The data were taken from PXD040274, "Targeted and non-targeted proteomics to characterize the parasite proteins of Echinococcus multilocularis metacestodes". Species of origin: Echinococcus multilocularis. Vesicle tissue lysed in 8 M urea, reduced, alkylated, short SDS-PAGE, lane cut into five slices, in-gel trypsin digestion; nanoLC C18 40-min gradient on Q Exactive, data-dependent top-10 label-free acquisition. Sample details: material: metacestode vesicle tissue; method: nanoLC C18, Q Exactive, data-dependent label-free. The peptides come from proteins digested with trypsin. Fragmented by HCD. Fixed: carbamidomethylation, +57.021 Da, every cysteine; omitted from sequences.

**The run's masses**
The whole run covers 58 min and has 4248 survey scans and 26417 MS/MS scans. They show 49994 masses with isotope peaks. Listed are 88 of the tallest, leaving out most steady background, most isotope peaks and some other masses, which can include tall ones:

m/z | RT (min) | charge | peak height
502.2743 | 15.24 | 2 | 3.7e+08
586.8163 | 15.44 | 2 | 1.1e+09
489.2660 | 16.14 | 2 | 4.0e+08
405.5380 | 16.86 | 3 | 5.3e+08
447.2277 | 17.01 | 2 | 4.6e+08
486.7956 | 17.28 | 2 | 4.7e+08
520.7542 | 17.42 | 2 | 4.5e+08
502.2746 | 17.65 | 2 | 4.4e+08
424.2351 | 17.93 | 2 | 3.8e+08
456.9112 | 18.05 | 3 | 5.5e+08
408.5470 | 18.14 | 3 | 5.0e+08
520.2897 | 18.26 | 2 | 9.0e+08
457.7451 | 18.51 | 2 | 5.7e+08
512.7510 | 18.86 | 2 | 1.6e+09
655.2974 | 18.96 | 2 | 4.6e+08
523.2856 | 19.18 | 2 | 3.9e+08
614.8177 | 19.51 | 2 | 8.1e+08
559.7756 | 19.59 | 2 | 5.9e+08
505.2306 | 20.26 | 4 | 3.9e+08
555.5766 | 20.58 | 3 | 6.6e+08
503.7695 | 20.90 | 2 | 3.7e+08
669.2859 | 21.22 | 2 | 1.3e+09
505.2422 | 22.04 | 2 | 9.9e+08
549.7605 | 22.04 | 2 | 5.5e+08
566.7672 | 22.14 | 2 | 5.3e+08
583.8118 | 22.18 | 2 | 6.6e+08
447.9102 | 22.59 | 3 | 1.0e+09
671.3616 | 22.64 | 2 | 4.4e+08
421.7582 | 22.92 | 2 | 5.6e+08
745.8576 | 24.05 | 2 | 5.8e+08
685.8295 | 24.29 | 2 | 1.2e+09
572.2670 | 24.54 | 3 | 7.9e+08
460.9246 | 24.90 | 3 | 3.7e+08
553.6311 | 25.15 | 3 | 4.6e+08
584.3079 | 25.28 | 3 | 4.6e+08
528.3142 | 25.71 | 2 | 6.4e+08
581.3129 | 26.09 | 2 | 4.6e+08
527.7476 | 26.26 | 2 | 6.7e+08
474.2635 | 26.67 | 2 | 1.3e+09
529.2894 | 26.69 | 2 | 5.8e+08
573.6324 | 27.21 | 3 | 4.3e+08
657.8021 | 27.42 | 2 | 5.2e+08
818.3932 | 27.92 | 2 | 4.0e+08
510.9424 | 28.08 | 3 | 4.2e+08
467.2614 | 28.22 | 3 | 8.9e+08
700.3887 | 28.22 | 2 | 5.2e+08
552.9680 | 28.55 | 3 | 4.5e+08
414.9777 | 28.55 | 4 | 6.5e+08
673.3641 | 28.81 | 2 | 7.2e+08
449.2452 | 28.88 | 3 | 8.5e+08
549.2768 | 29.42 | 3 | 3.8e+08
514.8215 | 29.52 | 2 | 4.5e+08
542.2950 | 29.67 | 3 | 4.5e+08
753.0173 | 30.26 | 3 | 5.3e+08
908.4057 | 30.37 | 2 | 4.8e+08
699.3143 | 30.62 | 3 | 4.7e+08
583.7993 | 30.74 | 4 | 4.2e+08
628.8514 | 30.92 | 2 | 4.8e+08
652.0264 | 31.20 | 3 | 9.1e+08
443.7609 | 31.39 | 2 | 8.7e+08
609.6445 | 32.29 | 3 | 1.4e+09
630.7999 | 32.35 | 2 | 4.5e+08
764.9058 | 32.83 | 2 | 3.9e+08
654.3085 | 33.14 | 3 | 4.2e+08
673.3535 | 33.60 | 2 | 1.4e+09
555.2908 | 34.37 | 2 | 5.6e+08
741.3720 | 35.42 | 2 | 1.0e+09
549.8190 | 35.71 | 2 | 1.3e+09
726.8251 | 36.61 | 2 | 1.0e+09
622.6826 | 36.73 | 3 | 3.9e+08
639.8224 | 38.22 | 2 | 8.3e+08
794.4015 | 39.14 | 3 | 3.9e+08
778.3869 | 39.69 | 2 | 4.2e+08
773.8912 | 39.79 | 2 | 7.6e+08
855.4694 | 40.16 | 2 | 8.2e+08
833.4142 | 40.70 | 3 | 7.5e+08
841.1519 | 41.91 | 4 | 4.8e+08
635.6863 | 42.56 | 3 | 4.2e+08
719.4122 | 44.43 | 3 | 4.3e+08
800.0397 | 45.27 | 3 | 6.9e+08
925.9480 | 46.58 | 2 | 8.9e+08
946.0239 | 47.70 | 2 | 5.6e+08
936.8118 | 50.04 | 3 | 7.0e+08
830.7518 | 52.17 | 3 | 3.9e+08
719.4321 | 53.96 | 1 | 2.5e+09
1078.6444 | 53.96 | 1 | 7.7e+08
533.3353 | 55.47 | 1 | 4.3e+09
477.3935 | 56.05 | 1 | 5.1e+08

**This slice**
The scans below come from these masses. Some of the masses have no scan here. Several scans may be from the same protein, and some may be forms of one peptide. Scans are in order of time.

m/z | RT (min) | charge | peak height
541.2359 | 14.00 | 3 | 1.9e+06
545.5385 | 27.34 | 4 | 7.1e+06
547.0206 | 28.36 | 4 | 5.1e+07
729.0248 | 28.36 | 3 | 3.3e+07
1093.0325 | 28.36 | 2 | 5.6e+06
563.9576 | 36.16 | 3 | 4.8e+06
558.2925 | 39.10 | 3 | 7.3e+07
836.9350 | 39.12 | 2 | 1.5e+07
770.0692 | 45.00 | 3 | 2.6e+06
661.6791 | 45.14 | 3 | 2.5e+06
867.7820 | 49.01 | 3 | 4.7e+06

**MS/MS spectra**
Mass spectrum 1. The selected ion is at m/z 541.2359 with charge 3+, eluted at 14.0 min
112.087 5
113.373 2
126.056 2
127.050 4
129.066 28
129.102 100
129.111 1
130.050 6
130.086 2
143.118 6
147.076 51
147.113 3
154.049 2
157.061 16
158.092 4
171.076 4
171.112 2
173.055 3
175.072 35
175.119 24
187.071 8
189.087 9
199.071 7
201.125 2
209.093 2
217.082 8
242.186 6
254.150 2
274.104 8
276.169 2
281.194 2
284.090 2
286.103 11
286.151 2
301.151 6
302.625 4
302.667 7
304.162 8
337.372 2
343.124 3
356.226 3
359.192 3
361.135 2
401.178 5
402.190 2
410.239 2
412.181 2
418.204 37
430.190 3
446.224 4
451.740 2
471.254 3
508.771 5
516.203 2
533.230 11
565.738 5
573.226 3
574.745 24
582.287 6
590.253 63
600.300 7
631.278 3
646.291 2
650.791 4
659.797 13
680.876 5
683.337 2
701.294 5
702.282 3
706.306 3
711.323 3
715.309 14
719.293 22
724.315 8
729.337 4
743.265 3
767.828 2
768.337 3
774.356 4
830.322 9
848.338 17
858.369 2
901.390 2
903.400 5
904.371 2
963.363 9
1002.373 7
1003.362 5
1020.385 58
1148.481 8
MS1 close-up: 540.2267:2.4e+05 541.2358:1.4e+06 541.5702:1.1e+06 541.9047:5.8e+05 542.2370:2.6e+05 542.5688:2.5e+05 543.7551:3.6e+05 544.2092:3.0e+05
ID: SSEGLKGDEEGDNER
Posterior probability: 0.99
Alternative assignments: -
From: mitogen-activated protein kinase kinase kinase (EmuJ_000469200, A0A068Y5M7)
Fragment assignments: [(112.087, "Imm-R-NH3"), (143.118, "internal-GL-CO"), (147.076, "a2"), (157.061, "b2-H2O"), (158.092, "y1-NH3"), (171.112, "internal-GL"), (173.055, "internal-GD"), (175.072, "b2"), (175.119, "y1"), (187.071, "internal-EG"), (189.087, "internal-SE-CO"), (199.071, "internal-SE-H2O"), (217.082, "internal-SE"), (242.186, "internal-LK"), (274.104, "internal-SEG"), (286.103, "b3-H2O"), (286.151, "y2-H2O"), (301.151, "internal-KGD"), (304.162, "y2"), (343.124, "b4-H2O"), (356.226, "internal-GLKG"), (361.135, "b4"), (401.178, "y3-NH3"), (418.204, "y3"), (430.190, "internal-KGDE"), (516.203, "y4-NH3"), (533.230, "y4"), (565.738, "y10-H2O++"), (573.226, "y5-NH3"), (574.745, "y10++"), (590.253, "y5"), (631.278, "y11++"), (650.791, "y12-H2O++"), (659.797, "y12++"), (715.309, "y13-H2O++"), (719.293, "y6"), (724.315, "y13++"), (767.828, "y14++"), (774.356, "b8"), (830.322, "y7-H2O"), (848.338, "y7"), (903.400, "b9"), (963.363, "y8"), (1002.373, "y9-H2O"), (1003.362, "y9-NH3"), (1020.385, "y9"), (1148.481, "y10")]

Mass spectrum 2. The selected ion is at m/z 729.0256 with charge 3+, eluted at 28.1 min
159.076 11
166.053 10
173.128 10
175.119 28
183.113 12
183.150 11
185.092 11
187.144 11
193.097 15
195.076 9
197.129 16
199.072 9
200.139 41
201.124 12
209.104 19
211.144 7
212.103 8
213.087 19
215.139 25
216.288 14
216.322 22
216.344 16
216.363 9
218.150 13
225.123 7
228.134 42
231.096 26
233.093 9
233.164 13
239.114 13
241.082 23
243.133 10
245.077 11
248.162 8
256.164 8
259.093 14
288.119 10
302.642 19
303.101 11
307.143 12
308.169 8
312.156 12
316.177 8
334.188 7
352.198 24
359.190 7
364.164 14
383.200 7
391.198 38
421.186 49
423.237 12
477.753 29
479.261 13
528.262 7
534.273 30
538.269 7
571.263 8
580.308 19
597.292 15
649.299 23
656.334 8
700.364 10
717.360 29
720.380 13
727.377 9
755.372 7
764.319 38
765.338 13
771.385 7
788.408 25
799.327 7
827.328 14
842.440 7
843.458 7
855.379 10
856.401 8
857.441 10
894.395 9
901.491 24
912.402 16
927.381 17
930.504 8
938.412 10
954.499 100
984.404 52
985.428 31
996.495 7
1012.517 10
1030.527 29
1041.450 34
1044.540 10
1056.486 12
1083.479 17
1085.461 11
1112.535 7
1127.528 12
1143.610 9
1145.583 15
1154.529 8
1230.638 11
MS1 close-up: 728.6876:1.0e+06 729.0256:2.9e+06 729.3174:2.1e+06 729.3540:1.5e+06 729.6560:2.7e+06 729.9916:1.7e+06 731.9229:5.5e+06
ID: LTHADGSTEEIELAHTFNAK selected as M+1
Posterior probability: 0.99
Alternative assignments: -
From: Aconitate hydratase, mitochondrial (EmuJ_000158800, A0A087VZY6)
Fragment assignments: [(187.144, "a2"), (197.129, "b2-H2O"), (200.139, "y2-H2O"), (201.124, "y2-NH3"), (215.139, "b2"), (218.150, "y2"), (334.188, "b3-H2O"), (352.198, "b3"), (359.190, "y6++"), (423.237, "b4"), (479.261, "y4"), (538.269, "b5"), (580.308, "y5"), (717.360, "y6"), (765.338, "b8-H2O"), (771.385, "y7-NH3"), (788.408, "y7"), (894.395, "b9-H2O"), (901.491, "y8"), (912.402, "b9"), (1012.517, "y9-H2O"), (1030.527, "y9"), (1041.450, "b10"), (1143.610, "y10"), (1154.529, "b11")]

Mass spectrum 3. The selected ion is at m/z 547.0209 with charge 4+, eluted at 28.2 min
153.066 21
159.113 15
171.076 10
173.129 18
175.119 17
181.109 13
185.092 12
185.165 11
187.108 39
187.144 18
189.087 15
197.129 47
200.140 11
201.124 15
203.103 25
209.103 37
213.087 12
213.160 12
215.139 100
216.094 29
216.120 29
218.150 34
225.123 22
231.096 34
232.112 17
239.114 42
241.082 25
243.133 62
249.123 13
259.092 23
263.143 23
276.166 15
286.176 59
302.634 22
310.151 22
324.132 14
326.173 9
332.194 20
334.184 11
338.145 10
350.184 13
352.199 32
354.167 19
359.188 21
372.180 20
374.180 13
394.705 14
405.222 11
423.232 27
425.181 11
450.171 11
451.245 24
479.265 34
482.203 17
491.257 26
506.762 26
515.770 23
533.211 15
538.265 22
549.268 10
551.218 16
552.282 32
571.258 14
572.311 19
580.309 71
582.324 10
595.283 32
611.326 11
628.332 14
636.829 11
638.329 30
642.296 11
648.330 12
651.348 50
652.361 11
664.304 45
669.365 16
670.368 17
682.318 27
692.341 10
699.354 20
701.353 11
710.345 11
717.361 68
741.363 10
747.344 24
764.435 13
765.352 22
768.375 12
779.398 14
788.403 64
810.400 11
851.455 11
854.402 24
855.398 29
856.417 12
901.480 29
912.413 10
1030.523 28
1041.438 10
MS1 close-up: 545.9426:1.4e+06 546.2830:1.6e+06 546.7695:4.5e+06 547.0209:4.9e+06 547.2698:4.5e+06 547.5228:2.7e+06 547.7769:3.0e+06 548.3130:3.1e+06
ID: LTHADGSTEEIELAHTFNAK selected as M+1
Posterior probability: 0.99
Alternative assignments: -
From: Aconitate hydratase, mitochondrial (EmuJ_000158800, A0A087VZY6)
Fragment assignments: [(171.076, "internal-ST-H2O"), (181.109, "internal-HA-CO"), (187.144, "a2"), (189.087, "internal-ST"), (197.129, "b2-H2O"), (200.140, "y2-H2O"), (201.124, "y2-NH3"), (203.103, "internal-TE-CO"), (209.103, "internal-HA"), (213.087, "internal-TE-H2O"), (215.139, "b2"), (218.150, "y2"), (225.123, "internal-EI-H2O"), (231.096, "internal-TE"), (239.114, "internal-TH"), (241.082, "internal-EE-H2O"), (243.133, "internal-EI"), (249.123, "internal-TF"), (259.092, "internal-EE"), (310.151, "internal-THA"), (324.132, "internal-HAD"), (332.194, "y3"), (334.184, "b3-H2O"), (350.184, "y6-H2O++"), (352.199, "b3"), (359.188, "y6++"), (394.705, "y7++"), (405.222, "b4-H2O"), (423.232, "b4"), (425.181, "internal-THAD"), (451.245, "y8++"), (479.265, "y4"), (506.762, "y9-H2O++"), (515.770, "y9++"), (538.265, "b5"), (572.311, "y10++"), (580.309, "y5"), (595.283, "b6"), (628.332, "y11-NH3++"), (636.829, "y11++"), (642.296, "b12++"), (664.304, "b7-H2O"), (682.318, "b7"), (692.341, "y12-H2O++"), (699.354, "y6-H2O"), (701.353, "y12++"), (717.361, "y6"), (765.352, "b8-H2O"), (788.403, "y7"), (901.480, "y8"), (912.413, "b9"), (1030.523, "y9"), (1041.438, "b10")]

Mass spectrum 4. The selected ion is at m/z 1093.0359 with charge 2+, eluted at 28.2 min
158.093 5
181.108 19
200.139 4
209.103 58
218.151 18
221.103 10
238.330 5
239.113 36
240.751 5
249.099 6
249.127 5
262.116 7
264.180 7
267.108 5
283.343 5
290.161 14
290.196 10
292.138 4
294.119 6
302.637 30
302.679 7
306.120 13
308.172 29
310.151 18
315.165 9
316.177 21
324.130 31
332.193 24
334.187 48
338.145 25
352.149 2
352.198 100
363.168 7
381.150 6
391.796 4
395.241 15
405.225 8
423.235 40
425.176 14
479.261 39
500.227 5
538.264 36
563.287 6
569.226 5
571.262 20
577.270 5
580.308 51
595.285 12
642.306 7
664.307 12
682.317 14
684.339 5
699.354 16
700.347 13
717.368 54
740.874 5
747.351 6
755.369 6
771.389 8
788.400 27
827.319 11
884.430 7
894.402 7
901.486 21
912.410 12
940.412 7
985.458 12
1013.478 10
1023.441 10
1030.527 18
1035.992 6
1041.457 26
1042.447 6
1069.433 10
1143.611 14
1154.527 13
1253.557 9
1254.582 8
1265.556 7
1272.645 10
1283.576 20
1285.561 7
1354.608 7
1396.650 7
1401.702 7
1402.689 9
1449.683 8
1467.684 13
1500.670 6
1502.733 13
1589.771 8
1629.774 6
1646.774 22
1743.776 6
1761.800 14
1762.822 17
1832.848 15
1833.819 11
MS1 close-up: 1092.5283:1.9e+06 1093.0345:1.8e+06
ID: LTHADGSTEEIELAHTFNAK selected as M+1
Posterior probability: 0.99
Alternative assignments: -
From: Aconitate hydratase, mitochondrial (EmuJ_000158800, A0A087VZY6)
Fragment assignments: [(181.108, "internal-HA-CO"), (200.139, "y2-H2O"), (209.103, "internal-HA"), (218.151, "y2"), (221.103, "internal-TH-H2O"), (239.113, "internal-TH"), (262.116, "internal-FN"), (292.138, "internal-THA-H2O"), (310.151, "internal-THA"), (315.165, "y3-NH3"), (324.130, "internal-HAD"), (332.193, "y3"), (334.187, "b3-H2O"), (352.198, "b3"), (363.168, "internal-TFN"), (381.150, "internal-HADG"), (395.241, "a4"), (405.225, "b4-H2O"), (423.235, "b4"), (425.176, "internal-THAD"), (479.261, "y4"), (500.227, "internal-HTFN"), (538.264, "b5"), (563.287, "y5-NH3"), (577.270, "b6-H2O"), (580.308, "y5"), (595.285, "b6"), (664.307, "b7-H2O"), (682.317, "b7"), (699.354, "y6-H2O"), (700.347, "y6-NH3"), (717.368, "y6"), (771.389, "y7-NH3"), (788.400, "y7"), (894.402, "b9-H2O"), (901.486, "y8"), (912.410, "b9"), (985.458, "y18++"), (1023.441, "b10-H2O"), (1030.527, "y9"), (1035.992, "y19++"), (1041.457, "b10"), (1143.611, "y10"), (1154.527, "b11"), (1265.556, "b12-H2O"), (1272.645, "y11"), (1283.576, "b12"), (1396.650, "b13"), (1401.702, "y12"), (1449.683, "b14-H2O"), (1467.684, "b14"), (1502.733, "y13"), (1589.771, "y14"), (1629.774, "y15-NH3"), (1646.774, "y15"), (1761.800, "y16"), (1832.848, "y17")]

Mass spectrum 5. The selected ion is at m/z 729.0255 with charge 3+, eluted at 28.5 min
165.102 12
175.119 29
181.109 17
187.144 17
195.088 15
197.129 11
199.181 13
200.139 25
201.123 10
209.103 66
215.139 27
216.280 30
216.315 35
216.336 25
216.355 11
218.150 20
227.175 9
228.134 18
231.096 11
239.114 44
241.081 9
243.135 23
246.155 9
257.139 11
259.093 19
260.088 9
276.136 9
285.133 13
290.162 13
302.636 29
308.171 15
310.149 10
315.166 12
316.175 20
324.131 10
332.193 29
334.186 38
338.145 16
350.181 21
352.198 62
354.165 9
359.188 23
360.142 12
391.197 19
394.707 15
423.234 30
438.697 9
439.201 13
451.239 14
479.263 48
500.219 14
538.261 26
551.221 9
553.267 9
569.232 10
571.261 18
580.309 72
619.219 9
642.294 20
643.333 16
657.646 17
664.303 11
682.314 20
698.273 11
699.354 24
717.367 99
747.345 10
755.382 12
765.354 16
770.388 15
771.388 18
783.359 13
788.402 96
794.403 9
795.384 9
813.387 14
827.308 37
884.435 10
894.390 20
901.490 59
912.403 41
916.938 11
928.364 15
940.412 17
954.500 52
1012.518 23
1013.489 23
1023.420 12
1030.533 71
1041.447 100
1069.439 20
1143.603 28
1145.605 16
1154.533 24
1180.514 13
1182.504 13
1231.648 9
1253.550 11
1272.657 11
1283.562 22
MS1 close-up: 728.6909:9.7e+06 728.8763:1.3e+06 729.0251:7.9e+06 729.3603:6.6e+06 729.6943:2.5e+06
ID: LTHADGSTEEIELAHTFNAK selected as M+1
Posterior probability: 0.99
Alternative assignments: -
From: Aconitate hydratase, mitochondrial (EmuJ_000158800, A0A087VZY6)
Fragment assignments: [(181.109, "internal-HA-CO"), (187.144, "a2"), (197.129, "b2-H2O"), (200.139, "y2-H2O"), (201.123, "y2-NH3"), (209.103, "internal-HA"), (215.139, "b2"), (218.150, "y2"), (231.096, "internal-TE"), (239.114, "internal-TH"), (241.081, "internal-EE-H2O"), (243.135, "internal-EI"), (259.093, "internal-EE"), (260.088, "internal-DGS"), (310.149, "internal-THA"), (315.166, "y3-NH3"), (324.131, "internal-HAD"), (332.193, "y3"), (334.186, "b3-H2O"), (350.181, "y6-H2O++"), (352.198, "b3"), (359.188, "y6++"), (360.142, "internal-TEE"), (394.707, "y7++"), (423.234, "b4"), (479.263, "y4"), (538.261, "b5"), (580.309, "y5"), (642.294, "b12++"), (664.303, "b7-H2O"), (682.314, "b7"), (699.354, "y6-H2O"), (717.367, "y6"), (765.354, "b8-H2O"), (770.388, "y7-H2O"), (771.388, "y7-H2O iso1"), (783.359, "b8"), (788.402, "y7"), (795.384, "y14++"), (894.390, "b9-H2O"), (901.490, "y8"), (912.403, "b9"), (916.938, "y17++"), (1012.518, "y9-H2O"), (1030.533, "y9"), (1041.447, "b10"), (1143.603, "y10"), (1154.533, "b11"), (1272.657, "y11"), (1283.562, "b12")]

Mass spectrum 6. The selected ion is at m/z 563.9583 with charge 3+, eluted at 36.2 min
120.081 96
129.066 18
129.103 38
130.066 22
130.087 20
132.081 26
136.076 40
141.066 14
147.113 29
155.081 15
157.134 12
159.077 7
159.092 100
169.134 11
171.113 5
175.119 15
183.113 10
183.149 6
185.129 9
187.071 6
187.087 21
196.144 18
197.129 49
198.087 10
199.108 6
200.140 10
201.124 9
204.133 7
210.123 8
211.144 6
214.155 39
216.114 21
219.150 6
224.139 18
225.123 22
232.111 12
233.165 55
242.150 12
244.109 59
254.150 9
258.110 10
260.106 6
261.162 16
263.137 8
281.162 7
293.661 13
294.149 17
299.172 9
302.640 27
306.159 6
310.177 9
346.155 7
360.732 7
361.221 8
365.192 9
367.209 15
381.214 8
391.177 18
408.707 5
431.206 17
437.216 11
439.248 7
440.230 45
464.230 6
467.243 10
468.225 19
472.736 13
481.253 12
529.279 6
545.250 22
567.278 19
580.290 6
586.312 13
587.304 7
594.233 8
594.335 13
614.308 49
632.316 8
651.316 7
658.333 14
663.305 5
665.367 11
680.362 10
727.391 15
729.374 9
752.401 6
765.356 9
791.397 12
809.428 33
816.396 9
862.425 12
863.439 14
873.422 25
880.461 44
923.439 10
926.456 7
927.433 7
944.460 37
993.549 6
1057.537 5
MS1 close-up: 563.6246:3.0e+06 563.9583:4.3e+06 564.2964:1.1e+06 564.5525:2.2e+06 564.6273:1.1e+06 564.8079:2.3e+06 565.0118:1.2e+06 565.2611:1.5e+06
ID: QLGWFIAGSALNHM(+15.99)K selected as M+1
Posterior probability: 0.99
Alternative assignments: -
From: Aconitate hydratase, mitochondrial (EmuJ_000158800, A0A087VZY6)
Fragment assignments: [(120.081, "Imm-F"), (129.103, "y1-H2O"), (130.087, "y1-NH3"), (147.113, "y1"), (159.092, "Imm-W"), (214.155, "a2"), (224.139, "b2-H2O"), (225.123, "b2-NH3"), (242.150, "b2"), (281.162, "b3-H2O"), (294.149, "y2"), (299.172, "b3"), (365.192, "y6++"), (367.209, "y3-CH4SO"), (391.177, "internal-GWF"), (408.707, "y7++"), (431.206, "y3"), (437.216, "y8++"), (464.230, "y9-NH3++"), (467.243, "b4-H2O"), (468.225, "b4-NH3"), (472.736, "y9++"), (481.253, "y4-CH4SO"), (529.279, "y10++"), (545.250, "y4"), (594.335, "y5-CH4SO"), (614.308, "b5-H2O"), (632.316, "b5"), (658.333, "y5"), (727.391, "b6-H2O"), (729.374, "y6"), (752.401, "y7-CH4SO"), (809.428, "y8-CH4SO"), (816.396, "y7"), (873.422, "y8"), (880.461, "y9-CH4SO"), (926.456, "y9-H2O"), (927.433, "y9-NH3"), (944.460, "y9"), (993.549, "y10-CH4SO"), (1057.537, "y10")]

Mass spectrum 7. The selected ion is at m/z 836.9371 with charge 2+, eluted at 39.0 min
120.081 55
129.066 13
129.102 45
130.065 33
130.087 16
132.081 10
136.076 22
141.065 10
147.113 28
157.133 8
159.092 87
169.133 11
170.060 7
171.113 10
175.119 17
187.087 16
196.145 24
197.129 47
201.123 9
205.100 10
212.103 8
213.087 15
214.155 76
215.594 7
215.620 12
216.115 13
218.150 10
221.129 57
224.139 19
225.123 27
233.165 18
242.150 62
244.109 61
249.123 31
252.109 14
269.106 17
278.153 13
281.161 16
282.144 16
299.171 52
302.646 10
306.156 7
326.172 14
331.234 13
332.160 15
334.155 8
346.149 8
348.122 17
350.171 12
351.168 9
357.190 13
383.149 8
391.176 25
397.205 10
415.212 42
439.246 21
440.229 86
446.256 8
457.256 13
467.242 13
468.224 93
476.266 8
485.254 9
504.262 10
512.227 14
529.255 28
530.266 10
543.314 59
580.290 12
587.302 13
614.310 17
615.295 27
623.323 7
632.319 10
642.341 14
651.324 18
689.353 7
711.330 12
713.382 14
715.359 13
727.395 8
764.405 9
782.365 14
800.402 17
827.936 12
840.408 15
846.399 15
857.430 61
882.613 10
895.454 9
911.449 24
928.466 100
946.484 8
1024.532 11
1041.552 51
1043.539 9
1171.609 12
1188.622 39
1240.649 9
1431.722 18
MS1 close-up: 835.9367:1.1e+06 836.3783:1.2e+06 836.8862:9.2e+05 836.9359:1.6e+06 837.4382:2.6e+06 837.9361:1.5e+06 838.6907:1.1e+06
ID: QLGWFIAGSALNHMK
Posterior probability: 0.99
Alternative assignments: -
From: Aconitate hydratase, mitochondrial (EmuJ_000158800, A0A087VZY6)
Fragment assignments: [(120.081, "Imm-F"), (129.066, "internal-AG"), (129.102, "y1-H2O"), (130.087, "y1-NH3"), (147.113, "y1"), (159.092, "Imm-W"), (171.113, "internal-LG"), (214.155, "a2"), (216.115, "internal-GW-CO"), (224.139, "b2-H2O"), (225.123, "b2-NH3"), (242.150, "b2"), (244.109, "internal-GW"), (252.109, "internal-NH"), (269.106, "internal-HM"), (278.153, "y2"), (281.161, "b3-H2O"), (282.144, "b3-NH3"), (299.171, "b3"), (334.155, "internal-WF"), (357.190, "internal-LGW"), (383.149, "internal-NHM"), (391.176, "internal-GWF"), (397.205, "y3-H2O"), (415.212, "y3"), (457.256, "a4"), (467.242, "b4-H2O"), (468.224, "b4-NH3"), (485.254, "b4"), (504.262, "internal-LGWF"), (512.227, "y4-NH3"), (529.255, "y4"), (614.310, "b5-H2O"), (615.295, "b5-NH3"), (632.319, "b5"), (642.341, "y5"), (689.353, "b13-H2O++"), (713.382, "y6"), (727.395, "b6-H2O"), (800.402, "y7"), (827.936, "precursor-H2O++"), (840.408, "y8-NH3"), (857.430, "y8"), (911.449, "y9-NH3"), (928.466, "y9"), (1024.532, "y10-NH3"), (1041.552, "y10"), (1188.622, "y11"), (1240.649, "b12-H2O"), (1431.722, "y13")]

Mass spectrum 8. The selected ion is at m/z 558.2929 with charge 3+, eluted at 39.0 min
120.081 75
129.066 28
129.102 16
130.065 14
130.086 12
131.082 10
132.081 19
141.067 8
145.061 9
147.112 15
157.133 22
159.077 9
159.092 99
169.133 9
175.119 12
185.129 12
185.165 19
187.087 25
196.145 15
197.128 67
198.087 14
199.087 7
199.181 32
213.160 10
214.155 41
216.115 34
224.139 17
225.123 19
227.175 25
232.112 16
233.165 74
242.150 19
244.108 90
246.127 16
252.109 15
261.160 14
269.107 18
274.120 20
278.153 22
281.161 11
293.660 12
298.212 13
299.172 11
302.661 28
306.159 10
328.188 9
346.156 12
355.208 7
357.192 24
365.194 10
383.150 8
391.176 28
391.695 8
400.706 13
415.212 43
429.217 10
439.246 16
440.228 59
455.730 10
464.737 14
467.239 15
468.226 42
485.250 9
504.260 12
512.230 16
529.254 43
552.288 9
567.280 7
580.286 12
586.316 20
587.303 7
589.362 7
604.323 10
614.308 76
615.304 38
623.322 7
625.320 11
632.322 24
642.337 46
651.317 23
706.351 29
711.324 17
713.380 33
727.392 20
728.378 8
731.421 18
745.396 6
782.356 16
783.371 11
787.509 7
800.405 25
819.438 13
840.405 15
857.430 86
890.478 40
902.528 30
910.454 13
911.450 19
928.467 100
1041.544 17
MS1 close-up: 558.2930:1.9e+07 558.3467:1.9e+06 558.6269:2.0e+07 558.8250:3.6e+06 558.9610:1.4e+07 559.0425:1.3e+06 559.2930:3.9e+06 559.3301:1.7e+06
Same neutral mass as scan 7, in a different charge state and at about the same time. Shared peaks include scan 7's y3, y4, y5, y6, y7, y8, y9 and y10.
ID: QLGWFIAGSALNHMK
Posterior probability: 0.99
Alternative assignments: -
From: Aconitate hydratase, mitochondrial (EmuJ_000158800, A0A087VZY6)
Fragment assignments: [(120.081, "Imm-F"), (129.066, "internal-AG"), (129.102, "y1-H2O"), (130.086, "y1-NH3"), (131.082, "internal-SA-CO"), (141.067, "internal-SA-H2O"), (145.061, "internal-GS"), (147.112, "y1"), (157.133, "internal-IA-CO"), (159.077, "internal-SA"), (159.092, "Imm-W"), (185.129, "internal-IA"), (214.155, "a2"), (216.115, "internal-GW-CO"), (224.139, "b2-H2O"), (225.123, "b2-NH3"), (233.165, "internal-FI-CO"), (242.150, "b2"), (244.108, "internal-GW"), (252.109, "internal-NH"), (261.160, "internal-FI"), (269.107, "internal-HM"), (278.153, "y2"), (281.161, "b3-H2O"), (299.172, "b3"), (357.192, "y6++"), (365.194, "internal-LNH"), (383.150, "internal-NHM"), (391.176, "internal-GWF"), (400.706, "y7++"), (415.212, "y3"), (429.217, "y8++"), (455.730, "y9-H2O++"), (464.737, "y9++"), (467.239, "b4-H2O"), (468.226, "b4-NH3"), (485.250, "b4"), (504.260, "internal-LGWF"), (512.230, "y4-NH3"), (529.254, "y4"), (552.288, "precursor-H2O+++"), (604.323, "a5"), (614.308, "b5-H2O"), (632.322, "b5"), (642.337, "y5"), (713.380, "y6"), (727.392, "b6-H2O"), (728.378, "b6-NH3"), (745.396, "b6"), (800.405, "y7"), (840.405, "y8-NH3"), (857.430, "y8"), (910.454, "y9-H2O"), (928.467, "y9"), (1041.544, "y10")]
Likely co-fragmented peptide: LLAISEMLAR [z=2] - y1 175.119, b2 227.175, b3 298.212, y6 706.351, y7 819.438, y8 890.478

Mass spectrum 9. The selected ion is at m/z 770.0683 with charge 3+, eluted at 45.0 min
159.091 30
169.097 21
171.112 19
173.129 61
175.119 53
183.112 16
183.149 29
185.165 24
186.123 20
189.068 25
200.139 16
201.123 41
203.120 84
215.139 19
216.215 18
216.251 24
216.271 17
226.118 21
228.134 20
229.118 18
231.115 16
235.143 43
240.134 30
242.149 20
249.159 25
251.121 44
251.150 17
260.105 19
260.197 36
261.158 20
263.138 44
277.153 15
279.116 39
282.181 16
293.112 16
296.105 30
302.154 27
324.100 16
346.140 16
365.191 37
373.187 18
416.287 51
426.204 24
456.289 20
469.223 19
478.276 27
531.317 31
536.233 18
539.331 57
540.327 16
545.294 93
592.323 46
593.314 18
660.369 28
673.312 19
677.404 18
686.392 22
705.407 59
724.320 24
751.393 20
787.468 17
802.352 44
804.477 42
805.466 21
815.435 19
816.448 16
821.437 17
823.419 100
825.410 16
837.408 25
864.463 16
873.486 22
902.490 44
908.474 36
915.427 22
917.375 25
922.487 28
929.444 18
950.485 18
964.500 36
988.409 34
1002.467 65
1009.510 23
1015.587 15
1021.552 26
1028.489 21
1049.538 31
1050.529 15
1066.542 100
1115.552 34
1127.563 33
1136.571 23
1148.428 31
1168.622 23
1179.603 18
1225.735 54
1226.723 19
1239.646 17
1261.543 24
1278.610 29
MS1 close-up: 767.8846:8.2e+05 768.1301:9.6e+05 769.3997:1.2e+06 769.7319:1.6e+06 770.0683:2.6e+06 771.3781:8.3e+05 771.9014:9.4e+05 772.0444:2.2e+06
ID: LNHINIVCYLGSVYEDGVLK selected as M+2
Posterior probability: 0.99
Alternative assignments: -
From: mitogen-activated protein kinase kinase kinase (EmuJ_000469200, A0A068Y5M7)
Fragment assignments: [(200.139, "a2"), (228.134, "b2"), (260.197, "y2"), (365.191, "b3"), (373.187, "internal-IVC"), (416.287, "y4"), (478.276, "b4"), (531.317, "y5"), (592.323, "b5"), (677.404, "a6"), (705.407, "b6"), (804.477, "b7"), (823.419, "y7"), (922.487, "y8"), (964.500, "b8"), (1009.510, "y9"), (1066.542, "y10"), (1127.563, "b9")]

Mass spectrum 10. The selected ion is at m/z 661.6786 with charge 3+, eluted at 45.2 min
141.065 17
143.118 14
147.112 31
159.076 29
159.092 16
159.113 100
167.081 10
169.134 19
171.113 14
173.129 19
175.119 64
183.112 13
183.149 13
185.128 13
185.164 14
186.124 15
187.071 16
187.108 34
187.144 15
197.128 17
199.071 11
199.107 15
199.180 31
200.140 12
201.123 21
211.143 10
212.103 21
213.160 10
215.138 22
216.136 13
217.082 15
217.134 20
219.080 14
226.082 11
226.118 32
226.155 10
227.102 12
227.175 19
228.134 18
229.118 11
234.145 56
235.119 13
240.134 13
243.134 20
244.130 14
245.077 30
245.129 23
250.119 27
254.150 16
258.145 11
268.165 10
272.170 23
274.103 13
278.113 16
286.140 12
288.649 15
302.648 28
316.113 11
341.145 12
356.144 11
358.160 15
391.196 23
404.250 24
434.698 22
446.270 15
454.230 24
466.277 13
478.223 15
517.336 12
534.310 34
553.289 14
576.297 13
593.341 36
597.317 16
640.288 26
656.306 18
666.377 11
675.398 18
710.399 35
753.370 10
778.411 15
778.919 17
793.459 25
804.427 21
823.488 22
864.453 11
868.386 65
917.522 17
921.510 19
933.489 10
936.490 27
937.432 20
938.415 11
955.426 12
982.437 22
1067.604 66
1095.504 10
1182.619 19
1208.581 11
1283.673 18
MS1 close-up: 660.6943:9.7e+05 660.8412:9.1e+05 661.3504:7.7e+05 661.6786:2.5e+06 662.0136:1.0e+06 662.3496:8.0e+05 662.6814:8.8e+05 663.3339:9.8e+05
ID: ASADELLTDPFILMYKR
Posterior probability: 0.99
Alternative assignments: -
From: mitogen-activated protein kinase kinase kinase (EmuJ_000469200, A0A068Y5M7)
Fragment assignments: [(141.065, "b2-H2O"), (159.076, "b2"), (175.119, "y1"), (212.103, "b3-H2O"), (466.277, "y3"), (534.310, "y8++"), (597.317, "y4"), (710.399, "y5"), (823.488, "y6"), (1067.604, "y8"), (1182.619, "y9"), (1283.673, "y10")]

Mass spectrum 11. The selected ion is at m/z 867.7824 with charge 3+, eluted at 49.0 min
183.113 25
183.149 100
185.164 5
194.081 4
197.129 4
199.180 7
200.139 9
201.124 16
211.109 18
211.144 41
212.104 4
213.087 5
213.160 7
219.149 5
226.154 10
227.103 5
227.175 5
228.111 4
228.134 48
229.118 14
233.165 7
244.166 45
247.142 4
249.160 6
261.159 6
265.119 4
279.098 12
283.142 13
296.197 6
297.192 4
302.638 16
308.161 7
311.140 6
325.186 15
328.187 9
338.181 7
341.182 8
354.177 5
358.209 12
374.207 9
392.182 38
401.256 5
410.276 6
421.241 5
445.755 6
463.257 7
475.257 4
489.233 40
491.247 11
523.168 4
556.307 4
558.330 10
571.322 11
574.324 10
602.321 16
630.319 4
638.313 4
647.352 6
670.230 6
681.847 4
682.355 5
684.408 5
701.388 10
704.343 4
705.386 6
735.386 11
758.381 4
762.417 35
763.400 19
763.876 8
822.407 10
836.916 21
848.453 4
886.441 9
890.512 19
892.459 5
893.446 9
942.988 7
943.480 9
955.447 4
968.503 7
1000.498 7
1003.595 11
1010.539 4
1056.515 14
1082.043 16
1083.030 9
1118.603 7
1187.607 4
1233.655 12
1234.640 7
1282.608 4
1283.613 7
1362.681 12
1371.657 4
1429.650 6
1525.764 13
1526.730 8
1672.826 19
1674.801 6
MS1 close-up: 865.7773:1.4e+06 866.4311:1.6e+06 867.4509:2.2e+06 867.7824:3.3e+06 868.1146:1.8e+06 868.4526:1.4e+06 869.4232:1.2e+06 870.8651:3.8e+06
ID: LNPIYDLVFYEDDIKGFSLNPK selected as M+1
Posterior probability: 0.99
Alternative assignments: -
From: mitogen-activated protein kinase kinase kinase (EmuJ_000469200, A0A068Y5M7)
Fragment assignments: [(200.139, "a2"), (211.109, "b2-NH3"), (226.154, "y2-H2O"), (228.134, "b2"), (244.166, "y2"), (297.192, "a3"), (308.161, "b3-NH3"), (325.186, "b3"), (328.187, "internal-DLV"), (341.182, "y3-NH3"), (358.209, "y3"), (374.207, "internal-PIY"), (392.182, "internal-IYD"), (421.241, "b4-NH3"), (445.755, "y8++"), (475.257, "internal-DLVF"), (489.233, "internal-PIYD"), (491.247, "internal-YDLV"), (523.168, "internal-YEDD"), (558.330, "y5"), (602.321, "internal-PIYDL"), (681.847, "y12++"), (701.388, "internal-PIYDLV"), (705.386, "y6"), (762.417, "y7"), (836.916, "y14++"), (886.441, "y15++"), (890.512, "y8"), (942.988, "y16++"), (1000.498, "y17++"), (1003.595, "y9"), (1056.515, "b18-H2O++"), (1082.043, "y18++"), (1118.603, "y10"), (1233.655, "y11"), (1362.681, "y12"), (1525.764, "y13"), (1672.826, "y14")]

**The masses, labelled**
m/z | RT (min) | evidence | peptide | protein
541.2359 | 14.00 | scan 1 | SSEGLKGDEEGDNER | mitogen-activated protein kinase kinase kinase (A0A068Y5M7)
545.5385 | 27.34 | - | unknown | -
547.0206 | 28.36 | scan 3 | LTHADGSTEEIELAHTFNAK selected as M+1 | Aconitate hydratase, mitochondrial (A0A087VZY6)
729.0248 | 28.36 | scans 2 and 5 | LTHADGSTEEIELAHTFNAK selected as M+1 | Aconitate hydratase, mitochondrial (A0A087VZY6)
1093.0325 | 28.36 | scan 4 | LTHADGSTEEIELAHTFNAK selected as M+1 | Aconitate hydratase, mitochondrial (A0A087VZY6)
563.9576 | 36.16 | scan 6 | QLGWFIAGSALNHM(+15.99)K selected as M+1 | Aconitate hydratase, mitochondrial (A0A087VZY6)
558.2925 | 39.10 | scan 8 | QLGWFIAGSALNHMK | Aconitate hydratase, mitochondrial (A0A087VZY6)
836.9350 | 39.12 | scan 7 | QLGWFIAGSALNHMK | Aconitate hydratase, mitochondrial (A0A087VZY6)
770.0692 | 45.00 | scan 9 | LNHINIVCYLGSVYEDGVLK selected as M+2 | mitogen-activated protein kinase kinase kinase (A0A068Y5M7)
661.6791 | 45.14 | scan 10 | ASADELLTDPFILMYKR | mitogen-activated protein kinase kinase kinase (A0A068Y5M7)
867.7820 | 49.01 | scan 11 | LNPIYDLVFYEDDIKGFSLNPK selected as M+1 | mitogen-activated protein kinase kinase kinase (A0A068Y5M7)

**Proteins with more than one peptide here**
- Scans 1, 9, 10 and 11: 4 peptides of mitogen-activated protein kinase kinase kinase (EmuJ_000469200, A0A068Y5M7). These scans cover residues 464-478, 574-595, 709-728 and 900-916 of its 1643 residues.
- Scans 2, 3, 4, 5, 6, 7 and 8: 2 peptides of Aconitate hydratase, mitochondrial (EmuJ_000158800, A0A087VZY6). These scans cover residues 740-774 of its 781 residues.